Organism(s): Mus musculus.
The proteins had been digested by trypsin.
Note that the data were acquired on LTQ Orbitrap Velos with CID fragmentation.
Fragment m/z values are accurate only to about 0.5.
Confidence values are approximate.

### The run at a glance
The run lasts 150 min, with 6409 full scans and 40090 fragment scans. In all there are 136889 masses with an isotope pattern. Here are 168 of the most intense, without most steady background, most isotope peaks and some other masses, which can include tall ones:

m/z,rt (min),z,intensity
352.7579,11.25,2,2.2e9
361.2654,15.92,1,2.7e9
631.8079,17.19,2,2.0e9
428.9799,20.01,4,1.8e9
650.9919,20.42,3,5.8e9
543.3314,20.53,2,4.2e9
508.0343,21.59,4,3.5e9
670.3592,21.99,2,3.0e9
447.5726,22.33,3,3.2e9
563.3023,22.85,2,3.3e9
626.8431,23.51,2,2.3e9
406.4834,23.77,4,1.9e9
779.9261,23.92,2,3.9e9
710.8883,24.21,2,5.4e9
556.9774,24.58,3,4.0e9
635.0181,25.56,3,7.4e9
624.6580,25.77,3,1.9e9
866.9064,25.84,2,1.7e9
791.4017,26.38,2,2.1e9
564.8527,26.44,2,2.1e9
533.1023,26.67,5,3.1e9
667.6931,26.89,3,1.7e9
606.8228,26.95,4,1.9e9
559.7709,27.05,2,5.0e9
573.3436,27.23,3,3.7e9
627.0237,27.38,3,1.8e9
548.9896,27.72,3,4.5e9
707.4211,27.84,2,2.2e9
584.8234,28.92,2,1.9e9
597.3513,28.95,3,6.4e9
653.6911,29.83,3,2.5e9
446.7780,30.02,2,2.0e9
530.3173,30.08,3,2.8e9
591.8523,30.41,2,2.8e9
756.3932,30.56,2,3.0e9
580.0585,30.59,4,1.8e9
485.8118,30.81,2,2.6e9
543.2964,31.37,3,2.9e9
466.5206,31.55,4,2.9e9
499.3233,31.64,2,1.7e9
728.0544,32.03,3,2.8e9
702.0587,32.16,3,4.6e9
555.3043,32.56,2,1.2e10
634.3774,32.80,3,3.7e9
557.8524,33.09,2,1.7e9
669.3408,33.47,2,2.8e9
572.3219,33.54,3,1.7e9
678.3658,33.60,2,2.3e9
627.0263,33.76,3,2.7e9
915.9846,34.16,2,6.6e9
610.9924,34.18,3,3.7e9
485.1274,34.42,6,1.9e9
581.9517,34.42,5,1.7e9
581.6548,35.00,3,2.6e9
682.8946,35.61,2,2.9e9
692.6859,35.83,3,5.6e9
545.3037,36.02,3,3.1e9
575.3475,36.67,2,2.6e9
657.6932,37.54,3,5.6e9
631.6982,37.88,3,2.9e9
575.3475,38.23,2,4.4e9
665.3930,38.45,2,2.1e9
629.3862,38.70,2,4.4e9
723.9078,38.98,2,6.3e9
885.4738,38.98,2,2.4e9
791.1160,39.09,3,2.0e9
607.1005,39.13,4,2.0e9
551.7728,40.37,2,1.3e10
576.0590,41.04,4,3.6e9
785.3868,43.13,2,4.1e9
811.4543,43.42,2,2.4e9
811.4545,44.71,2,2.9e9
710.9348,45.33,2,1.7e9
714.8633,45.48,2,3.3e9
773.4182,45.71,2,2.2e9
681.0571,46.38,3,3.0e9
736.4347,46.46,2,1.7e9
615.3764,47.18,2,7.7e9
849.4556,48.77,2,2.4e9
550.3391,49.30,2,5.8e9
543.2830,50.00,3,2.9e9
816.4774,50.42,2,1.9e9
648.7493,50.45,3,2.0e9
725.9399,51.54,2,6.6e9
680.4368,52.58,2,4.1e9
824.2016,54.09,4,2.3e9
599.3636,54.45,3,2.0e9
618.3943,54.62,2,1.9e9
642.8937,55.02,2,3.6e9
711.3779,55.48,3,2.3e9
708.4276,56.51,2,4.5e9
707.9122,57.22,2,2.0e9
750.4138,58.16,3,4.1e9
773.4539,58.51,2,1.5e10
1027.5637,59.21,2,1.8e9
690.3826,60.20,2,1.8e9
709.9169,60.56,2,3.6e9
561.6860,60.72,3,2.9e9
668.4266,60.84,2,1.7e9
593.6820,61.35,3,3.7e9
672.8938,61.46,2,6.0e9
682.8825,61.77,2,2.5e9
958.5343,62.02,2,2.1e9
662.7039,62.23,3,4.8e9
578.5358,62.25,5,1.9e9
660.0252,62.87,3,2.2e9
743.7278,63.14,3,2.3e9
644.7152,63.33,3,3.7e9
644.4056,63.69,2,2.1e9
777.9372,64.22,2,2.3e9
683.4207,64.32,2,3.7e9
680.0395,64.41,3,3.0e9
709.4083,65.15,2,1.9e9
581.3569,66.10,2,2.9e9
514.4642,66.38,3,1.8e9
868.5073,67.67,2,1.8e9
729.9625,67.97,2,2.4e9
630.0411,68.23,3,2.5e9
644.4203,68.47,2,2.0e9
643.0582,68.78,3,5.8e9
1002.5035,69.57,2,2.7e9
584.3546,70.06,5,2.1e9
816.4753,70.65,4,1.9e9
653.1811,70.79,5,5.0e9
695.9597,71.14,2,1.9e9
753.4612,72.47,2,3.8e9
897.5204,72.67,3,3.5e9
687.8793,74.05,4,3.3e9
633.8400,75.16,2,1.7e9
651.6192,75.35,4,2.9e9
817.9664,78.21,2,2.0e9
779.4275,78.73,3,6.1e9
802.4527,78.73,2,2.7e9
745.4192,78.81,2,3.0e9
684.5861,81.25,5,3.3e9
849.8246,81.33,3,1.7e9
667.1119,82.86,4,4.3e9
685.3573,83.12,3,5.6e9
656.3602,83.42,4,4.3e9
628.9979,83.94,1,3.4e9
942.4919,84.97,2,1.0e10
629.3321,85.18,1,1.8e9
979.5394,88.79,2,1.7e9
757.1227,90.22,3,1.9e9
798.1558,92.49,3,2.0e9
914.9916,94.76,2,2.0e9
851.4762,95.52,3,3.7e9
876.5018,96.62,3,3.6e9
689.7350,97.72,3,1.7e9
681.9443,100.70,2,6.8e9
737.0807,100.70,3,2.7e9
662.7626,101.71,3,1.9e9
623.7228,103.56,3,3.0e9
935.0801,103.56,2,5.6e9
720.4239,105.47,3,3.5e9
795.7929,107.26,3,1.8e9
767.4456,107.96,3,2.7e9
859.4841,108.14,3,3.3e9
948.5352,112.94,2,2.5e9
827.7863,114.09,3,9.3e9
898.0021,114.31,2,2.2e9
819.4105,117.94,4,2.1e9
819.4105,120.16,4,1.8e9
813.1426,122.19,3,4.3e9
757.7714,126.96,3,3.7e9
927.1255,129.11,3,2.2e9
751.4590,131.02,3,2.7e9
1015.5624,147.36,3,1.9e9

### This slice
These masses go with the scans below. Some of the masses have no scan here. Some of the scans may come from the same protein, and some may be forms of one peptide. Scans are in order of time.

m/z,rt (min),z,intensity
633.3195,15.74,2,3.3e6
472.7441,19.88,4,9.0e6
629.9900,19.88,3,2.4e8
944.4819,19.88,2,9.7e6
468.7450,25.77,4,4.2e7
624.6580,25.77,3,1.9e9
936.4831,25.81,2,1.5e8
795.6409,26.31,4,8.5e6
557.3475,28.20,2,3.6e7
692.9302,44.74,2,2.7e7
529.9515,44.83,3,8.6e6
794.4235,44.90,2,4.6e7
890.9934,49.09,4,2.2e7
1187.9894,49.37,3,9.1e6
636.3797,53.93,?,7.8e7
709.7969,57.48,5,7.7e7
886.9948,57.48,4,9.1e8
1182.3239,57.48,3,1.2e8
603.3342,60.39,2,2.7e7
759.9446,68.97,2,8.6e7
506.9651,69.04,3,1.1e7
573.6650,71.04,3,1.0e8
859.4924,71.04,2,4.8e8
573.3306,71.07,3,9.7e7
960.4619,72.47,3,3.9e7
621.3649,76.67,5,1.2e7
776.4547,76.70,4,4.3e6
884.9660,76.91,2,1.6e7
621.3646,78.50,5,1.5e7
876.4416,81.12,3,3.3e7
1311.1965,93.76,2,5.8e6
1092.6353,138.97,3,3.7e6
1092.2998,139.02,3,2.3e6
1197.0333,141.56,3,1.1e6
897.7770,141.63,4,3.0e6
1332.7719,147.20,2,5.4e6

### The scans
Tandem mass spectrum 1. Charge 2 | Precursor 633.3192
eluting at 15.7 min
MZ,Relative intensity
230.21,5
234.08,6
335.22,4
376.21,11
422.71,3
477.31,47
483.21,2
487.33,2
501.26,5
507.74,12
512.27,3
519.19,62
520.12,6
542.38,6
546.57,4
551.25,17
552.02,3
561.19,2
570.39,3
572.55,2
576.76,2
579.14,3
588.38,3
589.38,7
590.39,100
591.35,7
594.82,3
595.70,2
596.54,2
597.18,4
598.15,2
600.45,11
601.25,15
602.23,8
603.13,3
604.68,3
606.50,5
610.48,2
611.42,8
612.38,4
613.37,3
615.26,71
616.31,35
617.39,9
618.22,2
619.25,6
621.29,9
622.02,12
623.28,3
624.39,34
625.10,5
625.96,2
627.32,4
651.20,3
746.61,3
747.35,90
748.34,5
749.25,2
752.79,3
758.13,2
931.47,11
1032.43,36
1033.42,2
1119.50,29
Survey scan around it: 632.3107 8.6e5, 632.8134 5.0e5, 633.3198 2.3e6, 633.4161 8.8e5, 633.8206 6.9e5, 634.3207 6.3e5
Candidates, best first:
1. (tmt)-EQM(ox)LPSTSQ (confidence 0.95)
Fragment assignments: 234.08 (y2), 335.22 (y3), 487.33 (b2), 501.26 (y5-H2O), 519.19 (y5), 520.12 (y5 isotope), 615.26 (y6-NH3), 616.31 (y6-NH3 isotope), 624.39 (parent-H2O++), 747.35 (b4), 748.34 (b4 isotope), 931.47 (b6), 1032.43 (b7), 1033.42 (b7 isotope), 1119.50 (b8)

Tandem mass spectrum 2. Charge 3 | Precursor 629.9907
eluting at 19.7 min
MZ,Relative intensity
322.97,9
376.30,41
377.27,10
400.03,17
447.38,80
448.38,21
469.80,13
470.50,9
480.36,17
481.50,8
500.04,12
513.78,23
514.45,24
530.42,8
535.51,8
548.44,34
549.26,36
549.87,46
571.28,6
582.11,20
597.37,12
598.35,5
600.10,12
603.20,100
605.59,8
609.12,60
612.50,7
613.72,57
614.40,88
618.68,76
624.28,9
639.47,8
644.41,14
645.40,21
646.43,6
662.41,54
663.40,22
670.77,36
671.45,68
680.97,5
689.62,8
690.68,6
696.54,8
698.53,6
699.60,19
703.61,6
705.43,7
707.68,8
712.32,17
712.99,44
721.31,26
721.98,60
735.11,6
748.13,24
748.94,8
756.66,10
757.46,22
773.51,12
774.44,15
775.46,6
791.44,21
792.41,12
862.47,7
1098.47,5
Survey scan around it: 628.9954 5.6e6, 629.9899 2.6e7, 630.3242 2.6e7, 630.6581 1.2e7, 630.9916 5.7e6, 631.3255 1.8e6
Candidates, best first:
1. (tmt)-IHM(ox)GNC(nem)AENTAK(tmt) (confidence 0.99)
Fragment assignments: 376.30 (y1), 377.27 (y1 isotope), 400.03 (b5++), 447.38 (y2), 448.38 (y2 isotope), 480.36 (b2), 513.78 (b6++), 530.42 (y3-H2O), 548.44 (y3), 549.26 (b7++), 603.20 (y8++), 613.72 (b8++), 624.28 (parent-H2O+++), 644.41 (y4-H2O), 645.40 (y4-NH3), 646.43 (y4-NH3 isotope), 662.41 (y4), 663.40 (y4 isotope), 670.77 (b9++), 712.32 (b10-H2O++), 721.31 (b10++), 773.51 (y11++), 774.44 (y5-NH3), 775.46 (y5-NH3 isotope), 791.44 (y5), 792.41 (y5 isotope), 862.47 (y6)

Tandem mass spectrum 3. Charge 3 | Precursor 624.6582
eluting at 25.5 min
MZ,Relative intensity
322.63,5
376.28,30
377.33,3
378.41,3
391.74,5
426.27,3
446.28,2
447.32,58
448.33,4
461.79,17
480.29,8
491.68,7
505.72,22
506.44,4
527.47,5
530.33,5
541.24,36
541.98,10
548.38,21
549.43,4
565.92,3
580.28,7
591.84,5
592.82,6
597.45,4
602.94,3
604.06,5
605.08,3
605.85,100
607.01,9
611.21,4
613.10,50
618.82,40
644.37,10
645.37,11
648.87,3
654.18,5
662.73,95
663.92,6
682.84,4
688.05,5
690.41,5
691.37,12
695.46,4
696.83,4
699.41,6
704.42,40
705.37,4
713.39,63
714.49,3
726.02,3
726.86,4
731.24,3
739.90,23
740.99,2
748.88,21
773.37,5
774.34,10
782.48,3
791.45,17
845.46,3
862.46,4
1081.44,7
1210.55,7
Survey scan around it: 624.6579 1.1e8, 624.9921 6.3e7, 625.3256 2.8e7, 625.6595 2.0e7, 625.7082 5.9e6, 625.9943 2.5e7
Against scan 2, the neutral mass is about 16.00 Da lighter. The peaks in common include that scan's b2, y1, y2, y3, y5, y6 and y8++. Shifted by that mass, divided by the ion's charge: scan 2's b5++ to 391.74, b6++ to 505.72, b7++ to 541.24, b8++ to 605.85, b9++ to 662.73.
Candidates, best first:
1. (tmt)-IHMGNC(nem)AENTAK(tmt) (confidence 0.99)
Fragment assignments: 376.28 (y1), 377.33 (y1 isotope), 391.74 (b5++), 447.32 (y2), 448.33 (y2 isotope), 480.29 (b2), 505.72 (b6++), 530.33 (y3-H2O), 541.24 (b7++), 548.38 (y3), 549.43 (y3 isotope), 602.94 (y8++), 605.85 (b8++), 618.82 (parent-H2O+++), 644.37 (y4-H2O), 645.37 (y4-NH3), 662.73 (b9++), 696.83 (y10++), 704.42 (b10-H2O++), 713.39 (b10++), 739.90 (b11-H2O++), 748.88 (b11++), 774.34 (y5-NH3), 782.48 (b5), 791.45 (y5), 845.46 (y6-NH3), 862.46 (y6), 1081.44 (b7), 1210.55 (b8)

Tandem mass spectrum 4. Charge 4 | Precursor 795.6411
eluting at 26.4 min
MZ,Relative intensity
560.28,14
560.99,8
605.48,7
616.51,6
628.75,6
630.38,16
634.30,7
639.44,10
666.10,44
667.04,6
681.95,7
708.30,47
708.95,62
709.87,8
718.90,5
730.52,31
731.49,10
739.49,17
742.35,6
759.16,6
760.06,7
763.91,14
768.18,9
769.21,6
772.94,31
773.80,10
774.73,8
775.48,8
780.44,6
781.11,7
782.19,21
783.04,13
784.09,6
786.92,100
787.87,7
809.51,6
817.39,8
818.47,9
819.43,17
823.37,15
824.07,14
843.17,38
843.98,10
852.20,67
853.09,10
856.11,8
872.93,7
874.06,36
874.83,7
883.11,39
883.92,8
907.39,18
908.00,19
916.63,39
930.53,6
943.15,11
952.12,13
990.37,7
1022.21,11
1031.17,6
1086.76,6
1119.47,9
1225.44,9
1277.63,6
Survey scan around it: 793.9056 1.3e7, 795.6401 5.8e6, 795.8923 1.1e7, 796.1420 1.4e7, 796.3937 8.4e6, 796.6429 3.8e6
Candidates, best first:
1. (tmt)-QQFWGNEGTAEGTEPSQSERPEEK(tmt) (confidence 0.99)
Fragment assignments: 634.30 (y3), 708.30 (y10++), 768.18 (b12++), 772.94 (y11++), 809.51 (b13-H2O++), 818.47 (b13++), 819.43 (b4), 823.37 (y12++), 852.20 (y13++), 874.06 (b14-H2O++), 883.11 (b14++), 916.63 (y14++), 943.15 (y15-H2O++), 952.12 (y15++), 990.37 (b6), 1022.21 (y17-H2O++), 1031.17 (y17++), 1119.47 (b7), 1225.44 (b20++), 1277.63 (b9)

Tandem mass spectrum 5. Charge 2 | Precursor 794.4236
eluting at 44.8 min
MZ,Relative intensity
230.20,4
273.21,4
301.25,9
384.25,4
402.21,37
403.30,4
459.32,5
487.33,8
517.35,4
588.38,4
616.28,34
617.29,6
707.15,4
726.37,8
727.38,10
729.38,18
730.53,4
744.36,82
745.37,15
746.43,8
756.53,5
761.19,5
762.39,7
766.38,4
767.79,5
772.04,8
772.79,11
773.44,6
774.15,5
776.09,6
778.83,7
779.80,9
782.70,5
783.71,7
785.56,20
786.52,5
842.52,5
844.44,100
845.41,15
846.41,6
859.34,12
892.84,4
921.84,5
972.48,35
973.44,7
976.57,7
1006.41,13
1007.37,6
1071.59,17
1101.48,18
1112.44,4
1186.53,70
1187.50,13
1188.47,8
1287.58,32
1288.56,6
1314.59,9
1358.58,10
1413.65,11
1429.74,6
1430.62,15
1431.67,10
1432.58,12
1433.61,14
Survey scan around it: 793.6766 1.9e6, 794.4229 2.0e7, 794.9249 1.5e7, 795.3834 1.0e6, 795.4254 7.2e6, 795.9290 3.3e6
Candidates, best first:
1. (tmt)-AWEIDQVDQVR (confidence 0.99)
Fragment assignments: 273.21 (a1), 301.25 (b1), 384.25 (y3-H2O), 402.21 (y3), 403.30 (y3 isotope), 459.32 (a2), 487.33 (b2), 517.35 (y4), 588.38 (a3), 616.28 (y5 or b3), 726.37 (y6-H2O), 727.38 (y6-NH3), 729.38 (b4), 730.53 (b4 isotope), 744.36 (y6), 745.37 (y6 isotope), 785.56 (parent-H2O++), 844.44 (b5), 845.41 (b5 isotope), 859.34 (y7), 972.48 (y8), 973.44 (y8 isotope), 1071.59 (b7), 1101.48 (y9), 1186.53 (b8), 1187.50 (b8 isotope), 1287.58 (y10), 1288.56 (y10 isotope), 1314.59 (b9), 1413.65 (b10)

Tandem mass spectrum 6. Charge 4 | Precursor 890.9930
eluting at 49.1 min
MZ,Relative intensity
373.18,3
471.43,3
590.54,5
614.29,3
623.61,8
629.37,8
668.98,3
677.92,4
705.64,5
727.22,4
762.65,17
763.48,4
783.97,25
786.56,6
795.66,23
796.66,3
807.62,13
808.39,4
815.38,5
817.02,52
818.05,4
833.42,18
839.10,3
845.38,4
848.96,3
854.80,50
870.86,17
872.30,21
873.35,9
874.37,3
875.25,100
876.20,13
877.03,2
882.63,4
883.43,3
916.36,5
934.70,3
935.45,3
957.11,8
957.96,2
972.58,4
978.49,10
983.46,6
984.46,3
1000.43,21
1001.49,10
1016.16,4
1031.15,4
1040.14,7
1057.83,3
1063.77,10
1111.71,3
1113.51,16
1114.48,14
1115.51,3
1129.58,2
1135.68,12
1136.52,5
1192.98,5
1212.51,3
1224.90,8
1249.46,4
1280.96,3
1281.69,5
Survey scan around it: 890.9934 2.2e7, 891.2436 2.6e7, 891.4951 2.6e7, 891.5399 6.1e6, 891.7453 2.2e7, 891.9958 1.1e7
Candidates, best first:
1. (tmt)-AGIPK(tmt)EEVK(tmt)EVYM(ox)GNVIQGGEGQAPTR (confidence 0.99)
Fragment assignments: 373.18 (y3), 471.43 (b3), 629.37 (y6), 783.97 (b15+++), 815.38 (y8), 817.02 (b16+++), 854.80 (b17+++), 872.30 (y9), 873.35 (y9 isotope), 978.49 (b21+++), 983.46 (y10-NH3), 984.46 (y10-NH3 isotope), 1000.43 (y10), 1001.49 (y10 isotope), 1063.77 (b24+++), 1113.51 (y11), 1114.48 (y11 isotope), 1212.51 (y12), 1224.90 (b16++)

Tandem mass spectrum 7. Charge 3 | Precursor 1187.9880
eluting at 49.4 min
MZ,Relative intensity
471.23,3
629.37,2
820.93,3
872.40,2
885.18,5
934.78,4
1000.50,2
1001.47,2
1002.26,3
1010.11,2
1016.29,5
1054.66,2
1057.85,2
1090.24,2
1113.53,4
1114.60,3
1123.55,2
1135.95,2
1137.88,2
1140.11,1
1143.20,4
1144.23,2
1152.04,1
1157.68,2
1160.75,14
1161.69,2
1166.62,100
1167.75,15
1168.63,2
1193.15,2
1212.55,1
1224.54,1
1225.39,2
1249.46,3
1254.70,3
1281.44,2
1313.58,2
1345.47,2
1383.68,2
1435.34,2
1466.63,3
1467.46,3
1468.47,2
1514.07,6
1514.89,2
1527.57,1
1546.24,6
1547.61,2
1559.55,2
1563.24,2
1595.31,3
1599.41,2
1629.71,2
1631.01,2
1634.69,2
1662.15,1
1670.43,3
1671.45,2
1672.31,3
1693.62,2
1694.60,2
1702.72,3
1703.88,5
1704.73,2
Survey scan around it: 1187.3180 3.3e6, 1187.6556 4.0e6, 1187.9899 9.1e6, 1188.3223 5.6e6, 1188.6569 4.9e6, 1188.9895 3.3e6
Candidates, best first:
1. (tmt)-AGIPK(tmt)EEVK(tmt)EVYM(ox)GNVIQGGEGQAPTR via the M+1 peak (confidence 0.95)
Fragment assignments: 471.23 (b3), 629.37 (y6), 885.18 (b10++), 934.78 (b11++), 1000.50 (y10), 1001.47 (y10 isotope), 1016.29 (b12++), 1113.53 (y11), 1114.60 (y11 isotope), 1281.44 (b17++)

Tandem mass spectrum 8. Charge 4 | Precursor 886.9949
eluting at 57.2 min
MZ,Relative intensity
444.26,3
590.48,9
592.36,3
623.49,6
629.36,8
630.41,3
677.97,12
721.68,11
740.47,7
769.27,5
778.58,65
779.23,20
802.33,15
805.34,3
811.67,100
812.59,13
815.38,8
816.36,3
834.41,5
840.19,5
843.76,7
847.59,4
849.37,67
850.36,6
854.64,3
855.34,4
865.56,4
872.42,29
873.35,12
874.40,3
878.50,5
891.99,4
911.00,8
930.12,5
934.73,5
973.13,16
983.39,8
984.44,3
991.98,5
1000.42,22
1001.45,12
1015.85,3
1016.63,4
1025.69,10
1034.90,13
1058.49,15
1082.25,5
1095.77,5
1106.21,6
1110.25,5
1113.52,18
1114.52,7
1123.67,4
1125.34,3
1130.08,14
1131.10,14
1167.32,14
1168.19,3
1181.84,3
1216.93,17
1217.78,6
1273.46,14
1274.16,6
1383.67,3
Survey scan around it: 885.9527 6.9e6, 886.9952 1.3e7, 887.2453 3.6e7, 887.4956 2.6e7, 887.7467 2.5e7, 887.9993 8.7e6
Compared with scan 6, the neutral mass is about 15.99 Da lighter. Shared peaks include that scan's y6, y8, y9, y10 and y11. Moved by the same mass, divided by the ion's charge: that scan's b15+++ to 778.58, b16++ to 1216.93, b16+++ to 811.67, b17+++ to 849.37, b21+++ to 973.13.
Candidates, best first:
1. (tmt)-AGIPK(tmt)EEVK(tmt)EVYMGNVIQGGEGQAPTR (confidence 0.99)
Fragment assignments: 444.26 (y4), 592.36 (b7++), 629.36 (y6), 630.41 (y6 isotope), 721.68 (b13+++), 778.58 (b15+++), 811.67 (b16+++), 815.38 (y8), 816.36 (y8 isotope), 849.37 (b17+++), 855.34 (y9-NH3), 872.42 (y9), 873.35 (y9 isotope), 934.73 (b11++), 973.13 (b21+++), 983.39 (y10-NH3), 984.44 (y10-NH3 isotope), 1000.42 (y10), 1001.45 (y10 isotope), 1025.69 (y24+++), 1034.90 (b23+++), 1058.49 (b24+++), 1110.25 (b14++), 1113.52 (y11), 1114.52 (y11 isotope), 1167.32 (b15++), 1181.84 (y20++), 1216.93 (b16++), 1273.46 (b17++), 1383.67 (y14)

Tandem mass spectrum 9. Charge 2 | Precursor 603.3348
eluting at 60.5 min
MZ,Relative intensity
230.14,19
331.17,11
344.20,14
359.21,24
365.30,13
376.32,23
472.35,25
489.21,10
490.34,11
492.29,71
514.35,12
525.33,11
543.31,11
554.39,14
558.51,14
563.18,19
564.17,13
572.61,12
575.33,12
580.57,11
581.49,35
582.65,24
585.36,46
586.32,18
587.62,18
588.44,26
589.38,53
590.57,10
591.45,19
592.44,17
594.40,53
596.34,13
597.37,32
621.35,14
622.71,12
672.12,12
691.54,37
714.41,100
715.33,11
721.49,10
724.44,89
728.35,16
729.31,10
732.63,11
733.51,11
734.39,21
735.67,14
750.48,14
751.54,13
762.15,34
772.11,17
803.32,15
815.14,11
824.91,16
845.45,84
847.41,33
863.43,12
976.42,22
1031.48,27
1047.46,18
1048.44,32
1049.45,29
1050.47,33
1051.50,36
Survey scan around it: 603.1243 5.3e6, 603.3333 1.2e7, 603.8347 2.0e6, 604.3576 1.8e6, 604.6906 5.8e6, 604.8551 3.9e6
Candidates, best first:
1. (tmt)-ELIEMWR (confidence 0.99)
Fragment assignments: 331.17 (a1), 344.20 (y2-NH3), 359.21 (b1), 472.35 (b2), 492.29 (y3), 585.36 (b3), 586.32 (b3 isotope), 594.40 (parent-H2O++), 621.35 (y4), 714.41 (b4), 715.33 (b4 isotope), 734.39 (y5), 845.45 (b5), 847.41 (y6), 1031.48 (b6)

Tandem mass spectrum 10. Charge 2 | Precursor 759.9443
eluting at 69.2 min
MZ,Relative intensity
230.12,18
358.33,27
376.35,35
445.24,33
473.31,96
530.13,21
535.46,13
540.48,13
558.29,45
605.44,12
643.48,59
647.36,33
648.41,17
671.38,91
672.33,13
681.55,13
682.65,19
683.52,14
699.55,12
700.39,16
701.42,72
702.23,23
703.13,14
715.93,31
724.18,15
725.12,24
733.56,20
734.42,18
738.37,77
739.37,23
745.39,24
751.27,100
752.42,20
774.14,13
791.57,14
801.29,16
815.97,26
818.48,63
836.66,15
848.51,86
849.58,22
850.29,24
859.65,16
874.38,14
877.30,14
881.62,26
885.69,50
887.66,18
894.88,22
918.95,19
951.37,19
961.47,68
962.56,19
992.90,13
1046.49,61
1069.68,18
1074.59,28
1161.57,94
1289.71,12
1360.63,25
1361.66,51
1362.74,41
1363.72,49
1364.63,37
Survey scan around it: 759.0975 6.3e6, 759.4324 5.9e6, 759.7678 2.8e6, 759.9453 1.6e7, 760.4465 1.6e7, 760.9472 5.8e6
Candidates, best first:
1. (tmt)-QSLLFC(nem)PK(tmt) (confidence 0.99)
Fragment assignments: 358.33 (b1 or y1-H2O), 376.35 (y1), 445.24 (b2), 473.31 (y2), 558.29 (b3), 671.38 (b4), 672.33 (b4 isotope), 701.42 (y3), 702.23 (y3 isotope), 751.27 (parent-H2O++), 818.48 (b5), 848.51 (y4), 849.58 (y4 isotope), 961.47 (y5), 962.56 (y5 isotope), 1046.49 (b6), 1074.59 (y6), 1161.57 (y7)

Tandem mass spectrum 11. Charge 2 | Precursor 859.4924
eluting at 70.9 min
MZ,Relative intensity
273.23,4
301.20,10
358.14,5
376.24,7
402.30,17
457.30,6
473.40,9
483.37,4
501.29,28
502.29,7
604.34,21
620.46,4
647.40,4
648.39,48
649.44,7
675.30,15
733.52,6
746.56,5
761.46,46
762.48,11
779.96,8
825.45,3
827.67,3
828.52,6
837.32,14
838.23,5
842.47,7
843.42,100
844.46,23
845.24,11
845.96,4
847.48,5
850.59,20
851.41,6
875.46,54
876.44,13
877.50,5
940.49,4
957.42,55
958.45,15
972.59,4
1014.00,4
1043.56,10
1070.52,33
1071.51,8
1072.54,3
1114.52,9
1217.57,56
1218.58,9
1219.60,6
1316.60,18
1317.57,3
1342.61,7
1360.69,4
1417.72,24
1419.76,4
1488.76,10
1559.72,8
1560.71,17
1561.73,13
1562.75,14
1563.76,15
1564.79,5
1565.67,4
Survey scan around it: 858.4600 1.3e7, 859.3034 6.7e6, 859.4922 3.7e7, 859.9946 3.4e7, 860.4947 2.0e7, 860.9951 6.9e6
Candidates, best first:
1. (tmt)-ATVFLNPAAC(nem)K(tmt) (confidence 0.99)
Fragment assignments: 273.23 (a1), 301.20 (b1), 358.14 (y1-H2O), 376.24 (y1), 402.30 (b2), 473.40 (a3), 483.37 (b3-H2O), 501.29 (b3), 502.29 (b3 isotope), 604.34 (y2), 620.46 (a4), 648.39 (b4), 649.44 (b4 isotope), 675.30 (y3), 733.52 (a5), 761.46 (b5), 762.48 (b5 isotope), 825.45 (y5-H2O), 843.42 (y5), 844.46 (y5 isotope), 847.48 (a6), 850.59 (parent-H2O++), 875.46 (b6), 876.44 (b6 isotope), 940.49 (y6-NH3), 957.42 (y6), 958.45 (y6 isotope), 972.59 (b7), 1043.56 (b8), 1070.52 (y7), 1071.51 (y7 isotope), 1114.52 (b9), 1217.57 (y8), 1218.58 (y8 isotope), 1316.60 (y9), 1317.57 (y9 isotope), 1342.61 (b10), 1417.72 (y10)

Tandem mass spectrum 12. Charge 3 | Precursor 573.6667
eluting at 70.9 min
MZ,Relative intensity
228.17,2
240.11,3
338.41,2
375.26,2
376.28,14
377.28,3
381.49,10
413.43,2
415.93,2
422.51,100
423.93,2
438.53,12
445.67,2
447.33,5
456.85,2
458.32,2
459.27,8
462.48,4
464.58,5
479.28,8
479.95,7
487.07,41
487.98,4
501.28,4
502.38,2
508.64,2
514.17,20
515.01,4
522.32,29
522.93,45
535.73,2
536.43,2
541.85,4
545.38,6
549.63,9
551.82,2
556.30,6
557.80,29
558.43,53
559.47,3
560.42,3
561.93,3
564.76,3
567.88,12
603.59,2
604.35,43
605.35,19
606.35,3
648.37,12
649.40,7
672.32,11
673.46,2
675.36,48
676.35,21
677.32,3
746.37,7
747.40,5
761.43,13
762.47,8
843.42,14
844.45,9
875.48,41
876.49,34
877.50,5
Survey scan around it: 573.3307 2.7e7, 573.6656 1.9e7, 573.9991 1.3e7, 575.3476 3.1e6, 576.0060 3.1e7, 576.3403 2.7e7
Candidates, best first:
1. (tmt)-ATVFLNPAAC(nem)K(tmt) via the M+1 peak (confidence 0.99)
Fragment assignments: 376.28 (y1), 377.28 (y1 isotope), 381.49 (b5++), 422.51 (y5++), 438.53 (b6++), 479.28 (y6++), 487.07 (b7++), 501.28 (b3), 522.32 (b8++), 535.73 (y7++), 557.80 (b9++), 604.35 (y2), 605.35 (y2 isotope), 648.37 (b4), 649.40 (b4 isotope), 672.32 (b10++), 675.36 (y3), 676.35 (y3 isotope), 746.37 (y4), 761.43 (b5), 762.47 (b5 isotope), 843.42 (y5), 844.45 (y5 isotope), 875.48 (b6)

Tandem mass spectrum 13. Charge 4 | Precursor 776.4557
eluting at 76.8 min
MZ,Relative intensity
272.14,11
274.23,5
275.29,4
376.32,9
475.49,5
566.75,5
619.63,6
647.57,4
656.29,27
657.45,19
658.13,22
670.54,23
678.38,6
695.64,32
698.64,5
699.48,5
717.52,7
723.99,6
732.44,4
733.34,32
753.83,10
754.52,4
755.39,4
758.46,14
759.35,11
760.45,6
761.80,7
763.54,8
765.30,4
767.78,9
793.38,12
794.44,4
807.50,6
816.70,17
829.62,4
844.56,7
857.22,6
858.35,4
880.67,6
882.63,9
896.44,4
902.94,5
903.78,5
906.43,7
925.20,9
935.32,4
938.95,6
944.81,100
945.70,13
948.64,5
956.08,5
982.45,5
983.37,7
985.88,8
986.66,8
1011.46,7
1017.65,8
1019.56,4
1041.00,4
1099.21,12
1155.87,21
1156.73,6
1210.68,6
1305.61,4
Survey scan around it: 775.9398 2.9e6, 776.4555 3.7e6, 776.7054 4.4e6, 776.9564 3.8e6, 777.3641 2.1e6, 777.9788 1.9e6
Candidates, best first:
1. (tmt)-TPLSALGLK(tmt)PHNPADILLHPTGEPR (confidence 0.99)
Fragment assignments: 272.14 (y2), 656.29 (y6), 658.13 (b15+++), 670.54 (b9++), 695.64 (b16+++), 733.34 (b17+++), 793.38 (y7), 816.70 (b19+++), 844.56 (b12++), 882.63 (y16++), 906.43 (y8), 925.20 (y24+++), 944.81 (b23+++), 982.45 (b8), 1019.56 (y9), 1099.21 (b17++), 1155.87 (b18++)

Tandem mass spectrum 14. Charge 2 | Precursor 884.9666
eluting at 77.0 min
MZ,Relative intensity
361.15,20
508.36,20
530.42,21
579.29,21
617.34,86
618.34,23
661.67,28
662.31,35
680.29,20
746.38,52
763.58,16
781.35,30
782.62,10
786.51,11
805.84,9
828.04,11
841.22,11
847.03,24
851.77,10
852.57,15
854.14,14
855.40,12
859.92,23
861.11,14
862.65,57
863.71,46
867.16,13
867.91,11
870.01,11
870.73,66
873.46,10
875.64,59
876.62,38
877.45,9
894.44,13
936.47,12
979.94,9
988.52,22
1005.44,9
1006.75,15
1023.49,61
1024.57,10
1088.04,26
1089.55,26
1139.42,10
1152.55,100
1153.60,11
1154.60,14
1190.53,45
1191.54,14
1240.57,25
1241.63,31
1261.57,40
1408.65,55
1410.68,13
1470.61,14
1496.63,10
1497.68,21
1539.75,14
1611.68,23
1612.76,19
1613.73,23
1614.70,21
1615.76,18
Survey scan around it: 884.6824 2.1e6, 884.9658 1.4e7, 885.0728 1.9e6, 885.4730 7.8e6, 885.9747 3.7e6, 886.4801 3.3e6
Candidates, best first:
1. (tmt)-MFATTLEEPTMLR (confidence 0.99)
Fragment assignments: 361.15 (b1), 508.36 (b2), 579.29 (b3), 617.34 (y5), 618.34 (y5 isotope), 662.31 (b4-H2O), 680.29 (b4), 746.38 (y6), 781.35 (b5), 894.44 (b6), 988.52 (y8), 1005.44 (b7-H2O), 1023.49 (b7), 1024.57 (b7 isotope), 1089.55 (y9), 1152.55 (b8), 1153.60 (b8 isotope), 1190.53 (y10), 1191.54 (y10 isotope), 1261.57 (y11), 1408.65 (y12)

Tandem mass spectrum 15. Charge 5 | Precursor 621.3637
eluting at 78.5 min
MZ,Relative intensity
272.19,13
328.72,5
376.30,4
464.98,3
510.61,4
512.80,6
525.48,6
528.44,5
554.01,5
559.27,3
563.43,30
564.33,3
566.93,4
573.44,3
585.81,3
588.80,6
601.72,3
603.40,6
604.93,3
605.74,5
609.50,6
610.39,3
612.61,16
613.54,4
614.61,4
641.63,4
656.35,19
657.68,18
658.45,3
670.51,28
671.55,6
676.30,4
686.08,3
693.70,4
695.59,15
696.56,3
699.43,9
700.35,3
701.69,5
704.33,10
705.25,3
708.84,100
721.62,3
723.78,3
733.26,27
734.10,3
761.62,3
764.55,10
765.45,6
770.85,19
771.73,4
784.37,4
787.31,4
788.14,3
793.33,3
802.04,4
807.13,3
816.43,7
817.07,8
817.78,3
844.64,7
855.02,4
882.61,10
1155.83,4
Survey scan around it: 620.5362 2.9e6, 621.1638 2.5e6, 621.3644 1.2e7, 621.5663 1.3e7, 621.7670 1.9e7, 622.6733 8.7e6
The same neutral mass as scan 13, at another charge, but 2 min later. Recurring here: that scan's b15+++, b16+++, b17+++, b18++, y2, y6, y7 and y16++.
Candidates, best first:
1. (tmt)-TPLSALGLK(tmt)PHNPADILLHPTGEPR (confidence 0.99)
Fragment assignments: 272.19 (y2), 559.27 (y5), 563.43 (b12+++), 656.35 (y6), 657.68 (b15+++), 670.51 (b9++), 695.59 (b16+++), 699.43 (b5), 700.35 (b5 isotope), 708.84 (y13++), 733.26 (b17+++), 764.55 (y19+++), 770.85 (b18+++), 793.33 (y7), 844.64 (b12++), 882.61 (y16++), 1155.83 (b18++)

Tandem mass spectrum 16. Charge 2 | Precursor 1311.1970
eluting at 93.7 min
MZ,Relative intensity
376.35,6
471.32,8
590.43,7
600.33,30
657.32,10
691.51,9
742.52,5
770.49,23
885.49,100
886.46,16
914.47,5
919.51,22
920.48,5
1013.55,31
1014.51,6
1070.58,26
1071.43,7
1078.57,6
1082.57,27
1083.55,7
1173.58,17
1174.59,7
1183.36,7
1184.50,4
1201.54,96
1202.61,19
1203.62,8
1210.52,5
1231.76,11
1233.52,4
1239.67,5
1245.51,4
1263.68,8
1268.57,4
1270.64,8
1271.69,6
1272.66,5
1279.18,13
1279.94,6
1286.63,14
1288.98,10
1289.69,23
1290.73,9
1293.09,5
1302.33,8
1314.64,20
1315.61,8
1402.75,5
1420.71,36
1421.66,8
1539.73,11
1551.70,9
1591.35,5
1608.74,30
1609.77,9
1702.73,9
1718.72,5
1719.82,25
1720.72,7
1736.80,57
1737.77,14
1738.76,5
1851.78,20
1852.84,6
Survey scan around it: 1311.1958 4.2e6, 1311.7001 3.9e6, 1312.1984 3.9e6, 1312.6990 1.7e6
Candidates, best first:
1. (tmt)-QIEGLDQGMLPQYC(nem)TTIK(tmt) (confidence 0.99)
Fragment assignments: 376.35 (y1), 590.43 (y3), 600.33 (b3), 657.32 (b4), 691.51 (y4), 742.52 (a5), 770.49 (b5), 885.49 (b6), 886.46 (b6 isotope), 919.51 (y5), 920.48 (y5 isotope), 1013.55 (b7), 1014.51 (b7 isotope), 1070.58 (b8), 1071.43 (b8 isotope), 1082.57 (y6), 1083.55 (y6 isotope), 1173.58 (a9), 1201.54 (b9), 1202.61 (b9 isotope), 1210.52 (y7), 1286.63 (a10), 1289.69 (y8-H2O), 1290.73 (y8-H2O isotope), 1302.33 (parent-H2O++), 1314.64 (b10), 1315.61 (b10 isotope), 1402.75 (y9-H2O), 1420.71 (y9), 1421.66 (y9 isotope), 1539.73 (b12), 1551.70 (y10), 1608.74 (y11), 1609.77 (y11 isotope), 1702.73 (b13), 1718.72 (y12-H2O), 1719.82 (y12-NH3), 1720.72 (y12-NH3 isotope), 1736.80 (y12), 1737.77 (y12 isotope), 1851.78 (y13), 1852.84 (y13 isotope)

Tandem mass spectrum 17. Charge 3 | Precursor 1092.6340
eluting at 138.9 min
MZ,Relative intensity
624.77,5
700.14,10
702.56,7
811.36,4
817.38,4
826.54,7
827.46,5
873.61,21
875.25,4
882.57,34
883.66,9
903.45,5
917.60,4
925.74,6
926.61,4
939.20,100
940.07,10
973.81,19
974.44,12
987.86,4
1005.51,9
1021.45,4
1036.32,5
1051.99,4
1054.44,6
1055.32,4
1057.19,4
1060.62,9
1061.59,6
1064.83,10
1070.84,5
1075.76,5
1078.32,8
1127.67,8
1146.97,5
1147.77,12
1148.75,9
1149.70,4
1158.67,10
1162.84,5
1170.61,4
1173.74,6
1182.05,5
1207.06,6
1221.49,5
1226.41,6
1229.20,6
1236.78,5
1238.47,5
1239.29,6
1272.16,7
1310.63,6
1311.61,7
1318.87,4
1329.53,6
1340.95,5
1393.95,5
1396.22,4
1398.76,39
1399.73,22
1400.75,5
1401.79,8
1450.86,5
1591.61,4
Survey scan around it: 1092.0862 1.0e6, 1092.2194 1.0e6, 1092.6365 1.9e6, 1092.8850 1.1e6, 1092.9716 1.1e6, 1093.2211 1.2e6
Candidates, best first:
1. (tmt)-SNFSK(tmt)PELMASLLPQLTGAENVLK(tmt) via the M+1 peak (confidence 0.90)
Fragment assignments: 700.14 (y11++), 702.56 (y4), 873.61 (b12-H2O++), 882.57 (b12++), 939.20 (b13++), 1060.62 (y8), 1061.59 (y8 isotope), 1078.32 (y18++), 1158.67 (b17++), 1173.74 (y9), 1393.95 (b22++), 1398.76 (y11), 1399.73 (y11 isotope)

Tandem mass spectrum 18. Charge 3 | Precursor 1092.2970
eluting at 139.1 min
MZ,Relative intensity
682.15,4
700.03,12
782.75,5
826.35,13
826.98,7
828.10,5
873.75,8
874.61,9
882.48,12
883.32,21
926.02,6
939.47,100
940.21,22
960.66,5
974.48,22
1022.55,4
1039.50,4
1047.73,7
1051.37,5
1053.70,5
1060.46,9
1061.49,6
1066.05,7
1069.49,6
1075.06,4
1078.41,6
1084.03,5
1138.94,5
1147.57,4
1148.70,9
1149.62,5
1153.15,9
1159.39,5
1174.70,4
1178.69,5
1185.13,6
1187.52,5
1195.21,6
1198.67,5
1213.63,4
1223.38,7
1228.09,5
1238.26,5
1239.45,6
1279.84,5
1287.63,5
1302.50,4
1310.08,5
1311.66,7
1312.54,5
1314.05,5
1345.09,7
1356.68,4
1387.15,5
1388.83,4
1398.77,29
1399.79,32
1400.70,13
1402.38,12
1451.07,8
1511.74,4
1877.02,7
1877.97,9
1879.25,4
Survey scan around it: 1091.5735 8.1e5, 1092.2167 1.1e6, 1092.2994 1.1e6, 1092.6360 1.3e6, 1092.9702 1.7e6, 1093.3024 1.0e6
Candidates, best first:
1. (tmt)-SNFSK(tmt)PELMASLLPQLTGAENVLK(tmt) (confidence 0.90)
Fragment assignments: 700.03 (y11++), 826.35 (b11++), 873.75 (b12-H2O++), 882.48 (b12++), 883.32 (y15-H2O++ or y15-NH3++), 939.47 (b13++), 1022.55 (b5), 1060.46 (y8), 1061.49 (y8 isotope), 1398.77 (y11), 1511.74 (y12), 1877.02 (b13), 1877.97 (b13 isotope)

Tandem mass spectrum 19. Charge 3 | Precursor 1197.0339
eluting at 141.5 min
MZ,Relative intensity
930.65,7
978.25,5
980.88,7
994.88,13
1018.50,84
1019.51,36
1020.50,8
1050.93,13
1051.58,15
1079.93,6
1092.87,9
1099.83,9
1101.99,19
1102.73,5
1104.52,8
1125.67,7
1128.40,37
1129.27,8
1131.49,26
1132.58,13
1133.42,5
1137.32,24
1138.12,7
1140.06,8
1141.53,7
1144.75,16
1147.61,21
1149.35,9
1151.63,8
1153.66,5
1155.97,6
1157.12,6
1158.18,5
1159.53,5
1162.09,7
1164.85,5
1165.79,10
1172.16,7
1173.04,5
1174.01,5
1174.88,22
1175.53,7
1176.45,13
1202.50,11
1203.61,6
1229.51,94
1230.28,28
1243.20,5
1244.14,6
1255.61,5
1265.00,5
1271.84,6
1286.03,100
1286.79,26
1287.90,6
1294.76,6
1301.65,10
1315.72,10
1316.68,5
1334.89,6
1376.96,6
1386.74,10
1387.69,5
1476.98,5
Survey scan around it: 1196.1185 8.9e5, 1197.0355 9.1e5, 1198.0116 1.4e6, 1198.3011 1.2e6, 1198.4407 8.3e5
Candidates, best first:
1. (tmt)-FK(tmt)VGSNDLTLVNLQLTALALPGAENSSK(tmt) via the M+1 peak (confidence 0.80)
Fragment assignments: 994.88 (b14++), 1018.50 (y8), 1019.51 (y8 isotope), 1051.58 (b15++), 1101.99 (b16++), 1128.40 (b17-H2O++), 1131.49 (y9), 1132.58 (y9 isotope), 1137.32 (b17++), 1202.50 (y10), 1203.61 (y10 isotope), 1229.51 (b19++), 1286.03 (b20++), 1301.65 (b8-H2O), 1315.72 (y11), 1316.68 (y11 isotope), 1386.74 (y12), 1387.69 (y12 isotope)

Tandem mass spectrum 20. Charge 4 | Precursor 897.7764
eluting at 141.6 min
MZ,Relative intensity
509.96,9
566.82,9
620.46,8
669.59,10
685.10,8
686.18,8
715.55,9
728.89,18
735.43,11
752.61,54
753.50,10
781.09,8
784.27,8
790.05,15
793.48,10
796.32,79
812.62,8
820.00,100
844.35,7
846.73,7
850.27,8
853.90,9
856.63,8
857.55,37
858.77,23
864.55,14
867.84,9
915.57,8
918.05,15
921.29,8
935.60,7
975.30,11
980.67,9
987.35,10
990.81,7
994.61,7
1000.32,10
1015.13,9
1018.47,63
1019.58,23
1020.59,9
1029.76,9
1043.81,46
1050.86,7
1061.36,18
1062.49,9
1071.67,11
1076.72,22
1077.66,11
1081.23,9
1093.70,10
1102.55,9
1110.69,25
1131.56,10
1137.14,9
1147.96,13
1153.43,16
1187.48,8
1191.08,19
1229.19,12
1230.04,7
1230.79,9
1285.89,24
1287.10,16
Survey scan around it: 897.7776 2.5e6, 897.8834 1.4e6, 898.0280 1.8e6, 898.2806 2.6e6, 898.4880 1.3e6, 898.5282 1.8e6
Candidates, best first:
1. (tmt)-FK(tmt)VGSNDLTLVNLQLTALALPGAENSSK(tmt) (confidence 0.85)
Fragment assignments: 509.96 (y8++), 793.48 (y5), 864.55 (y6), 921.29 (y7 or y16++), 994.61 (b14++), 1018.47 (y8), 1019.58 (y8 isotope), 1131.56 (y9), 1137.14 (b17++), 1229.19 (b19++), 1285.89 (b20++)

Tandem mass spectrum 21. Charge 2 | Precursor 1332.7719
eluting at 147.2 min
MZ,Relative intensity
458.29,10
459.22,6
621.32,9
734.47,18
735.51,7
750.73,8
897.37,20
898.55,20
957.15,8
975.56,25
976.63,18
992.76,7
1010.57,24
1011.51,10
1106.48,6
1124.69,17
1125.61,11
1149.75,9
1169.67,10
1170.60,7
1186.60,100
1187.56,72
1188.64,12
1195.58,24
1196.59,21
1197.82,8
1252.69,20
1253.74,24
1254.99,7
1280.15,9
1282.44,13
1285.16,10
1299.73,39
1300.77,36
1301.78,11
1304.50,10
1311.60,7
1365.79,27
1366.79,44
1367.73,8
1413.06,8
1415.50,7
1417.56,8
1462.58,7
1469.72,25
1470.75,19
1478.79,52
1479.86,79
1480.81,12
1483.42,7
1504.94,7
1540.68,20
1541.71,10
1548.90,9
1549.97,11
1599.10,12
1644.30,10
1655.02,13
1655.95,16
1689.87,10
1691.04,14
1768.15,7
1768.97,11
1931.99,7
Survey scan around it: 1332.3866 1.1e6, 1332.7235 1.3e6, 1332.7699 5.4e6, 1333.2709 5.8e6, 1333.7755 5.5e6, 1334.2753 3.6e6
Candidates, best first:
1. (tmt)-LDYLYLNAGILPNPQFNLK(tmt) (confidence 0.99)
Fragment assignments: 458.29 (b2), 621.32 (b3), 734.47 (b4), 750.73 (y4), 897.37 (b5), 975.56 (y6), 976.63 (y6 isotope), 992.76 (b6-H2O), 1010.57 (b6), 1011.51 (b6 isotope), 1106.48 (b7-H2O), 1124.69 (b7), 1125.61 (b7 isotope), 1169.67 (y8-NH3), 1170.60 (y8-NH3 isotope), 1186.60 (y8), 1187.56 (y8 isotope), 1195.58 (b8), 1196.59 (b8 isotope), 1252.69 (b9), 1299.73 (y9), 1300.77 (y9 isotope), 1365.79 (b10), 1413.06 (y10), 1469.72 (y11), 1470.75 (y11 isotope), 1478.79 (b11), 1540.68 (y12), 1541.71 (y12 isotope), 1655.02 (y13), 1655.95 (y13 isotope), 1689.87 (b13), 1768.15 (y14), 1768.97 (b14-H2O)

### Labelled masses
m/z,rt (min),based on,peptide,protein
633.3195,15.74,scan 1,(tmt)-EQM(ox)LPSTSQ,Agk
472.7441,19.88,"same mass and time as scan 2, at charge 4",(tmt)-IHM(ox)GNC(nem)AENTAK(tmt),Acat1
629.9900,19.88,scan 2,(tmt)-IHM(ox)GNC(nem)AENTAK(tmt),Acat1
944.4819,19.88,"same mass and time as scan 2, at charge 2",(tmt)-IHM(ox)GNC(nem)AENTAK(tmt),Acat1
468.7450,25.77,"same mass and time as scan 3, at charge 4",(tmt)-IHMGNC(nem)AENTAK(tmt),Acat1
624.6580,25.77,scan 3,(tmt)-IHMGNC(nem)AENTAK(tmt),Acat1
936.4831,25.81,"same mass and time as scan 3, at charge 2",(tmt)-IHMGNC(nem)AENTAK(tmt),Acat1
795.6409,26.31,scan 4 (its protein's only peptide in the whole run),(tmt)-QQFWGNEGTAEGTEPSQSERPEEK(tmt),Lsp1 (rests on one peptide)
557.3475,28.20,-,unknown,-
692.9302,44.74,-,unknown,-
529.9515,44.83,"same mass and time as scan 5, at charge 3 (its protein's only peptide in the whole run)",(tmt)-AWEIDQVDQVR,Iigp1c (rests on one peptide)
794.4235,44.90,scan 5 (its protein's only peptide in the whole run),(tmt)-AWEIDQVDQVR,Iigp1c (rests on one peptide)
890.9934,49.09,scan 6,(tmt)-AGIPK(tmt)EEVK(tmt)EVYM(ox)GNVIQGGEGQAPTR,Acat1
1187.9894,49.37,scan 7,(tmt)-AGIPK(tmt)EEVK(tmt)EVYM(ox)GNVIQGGEGQAPTR via the M+1 peak,Acat1
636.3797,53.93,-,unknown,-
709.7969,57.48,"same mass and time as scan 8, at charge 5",(tmt)-AGIPK(tmt)EEVK(tmt)EVYMGNVIQGGEGQAPTR,Acat1
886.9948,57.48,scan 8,(tmt)-AGIPK(tmt)EEVK(tmt)EVYMGNVIQGGEGQAPTR,Acat1
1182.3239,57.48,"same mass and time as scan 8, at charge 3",(tmt)-AGIPK(tmt)EEVK(tmt)EVYMGNVIQGGEGQAPTR,Acat1
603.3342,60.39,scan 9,(tmt)-ELIEMWR,Trmt10c
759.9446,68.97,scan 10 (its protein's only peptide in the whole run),(tmt)-QSLLFC(nem)PK(tmt),Ociad2 (rests on one peptide)
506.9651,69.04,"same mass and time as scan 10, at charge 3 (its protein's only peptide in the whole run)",(tmt)-QSLLFC(nem)PK(tmt),Ociad2 (rests on one peptide)
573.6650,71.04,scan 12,(tmt)-ATVFLNPAAC(nem)K(tmt) via the M+1 peak,Agk
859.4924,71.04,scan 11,(tmt)-ATVFLNPAAC(nem)K(tmt),Agk
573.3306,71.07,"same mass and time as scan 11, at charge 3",(tmt)-ATVFLNPAAC(nem)K(tmt),Agk
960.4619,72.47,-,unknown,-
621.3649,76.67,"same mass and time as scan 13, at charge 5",(tmt)-TPLSALGLK(tmt)PHNPADILLHPTGEPR,a variant or close relative of Tns1
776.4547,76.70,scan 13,(tmt)-TPLSALGLK(tmt)PHNPADILLHPTGEPR,a variant or close relative of Tns1
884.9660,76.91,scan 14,(tmt)-MFATTLEEPTMLR,Nckap1l
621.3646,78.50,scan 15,(tmt)-TPLSALGLK(tmt)PHNPADILLHPTGEPR,a variant or close relative of Tns1
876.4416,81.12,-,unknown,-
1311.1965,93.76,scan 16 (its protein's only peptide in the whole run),(tmt)-QIEGLDQGMLPQYC(nem)TTIK(tmt),Kidins220 (rests on one peptide)
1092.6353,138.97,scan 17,(tmt)-SNFSK(tmt)PELMASLLPQLTGAENVLK(tmt) via the M+1 peak,Nckap1l
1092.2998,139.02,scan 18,(tmt)-SNFSK(tmt)PELMASLLPQLTGAENVLK(tmt),Nckap1l
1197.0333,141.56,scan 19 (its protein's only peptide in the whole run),(tmt)-FK(tmt)VGSNDLTLVNLQLTALALPGAENSSK(tmt) via the M+1 peak (uncertain),"Eepd1, if the peptide is right (rests on one peptide)"
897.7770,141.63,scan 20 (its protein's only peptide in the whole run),(tmt)-FK(tmt)VGSNDLTLVNLQLTALALPGAENSSK(tmt),Eepd1 (rests on one peptide)
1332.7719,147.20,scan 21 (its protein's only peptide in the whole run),(tmt)-LDYLYLNAGILPNPQFNLK(tmt),Hsd17b7 (rests on one peptide)

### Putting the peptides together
- Scans 1, 11 and 12: 2 peptides of Acylglycerol kinase, mitochondrial (Agk, Q9ESW4). These scans cover residues 63-73 and 413-421 of its 421 residues.
- Scans 2, 3, 6, 7 and 8: 2 peptides of Acetyl-CoA acetyltransferase, mitochondrial (Acat1, Q8QZT1). These scans cover residues 76-102 and 188-199 of its 424 residues.
- Scans 14, 17 and 18: 2 peptides of Nck-associated protein 1-like (Nckap1l, Q8K1X4). These scans cover residues 551-563 and 883-906 of its 1134 residues.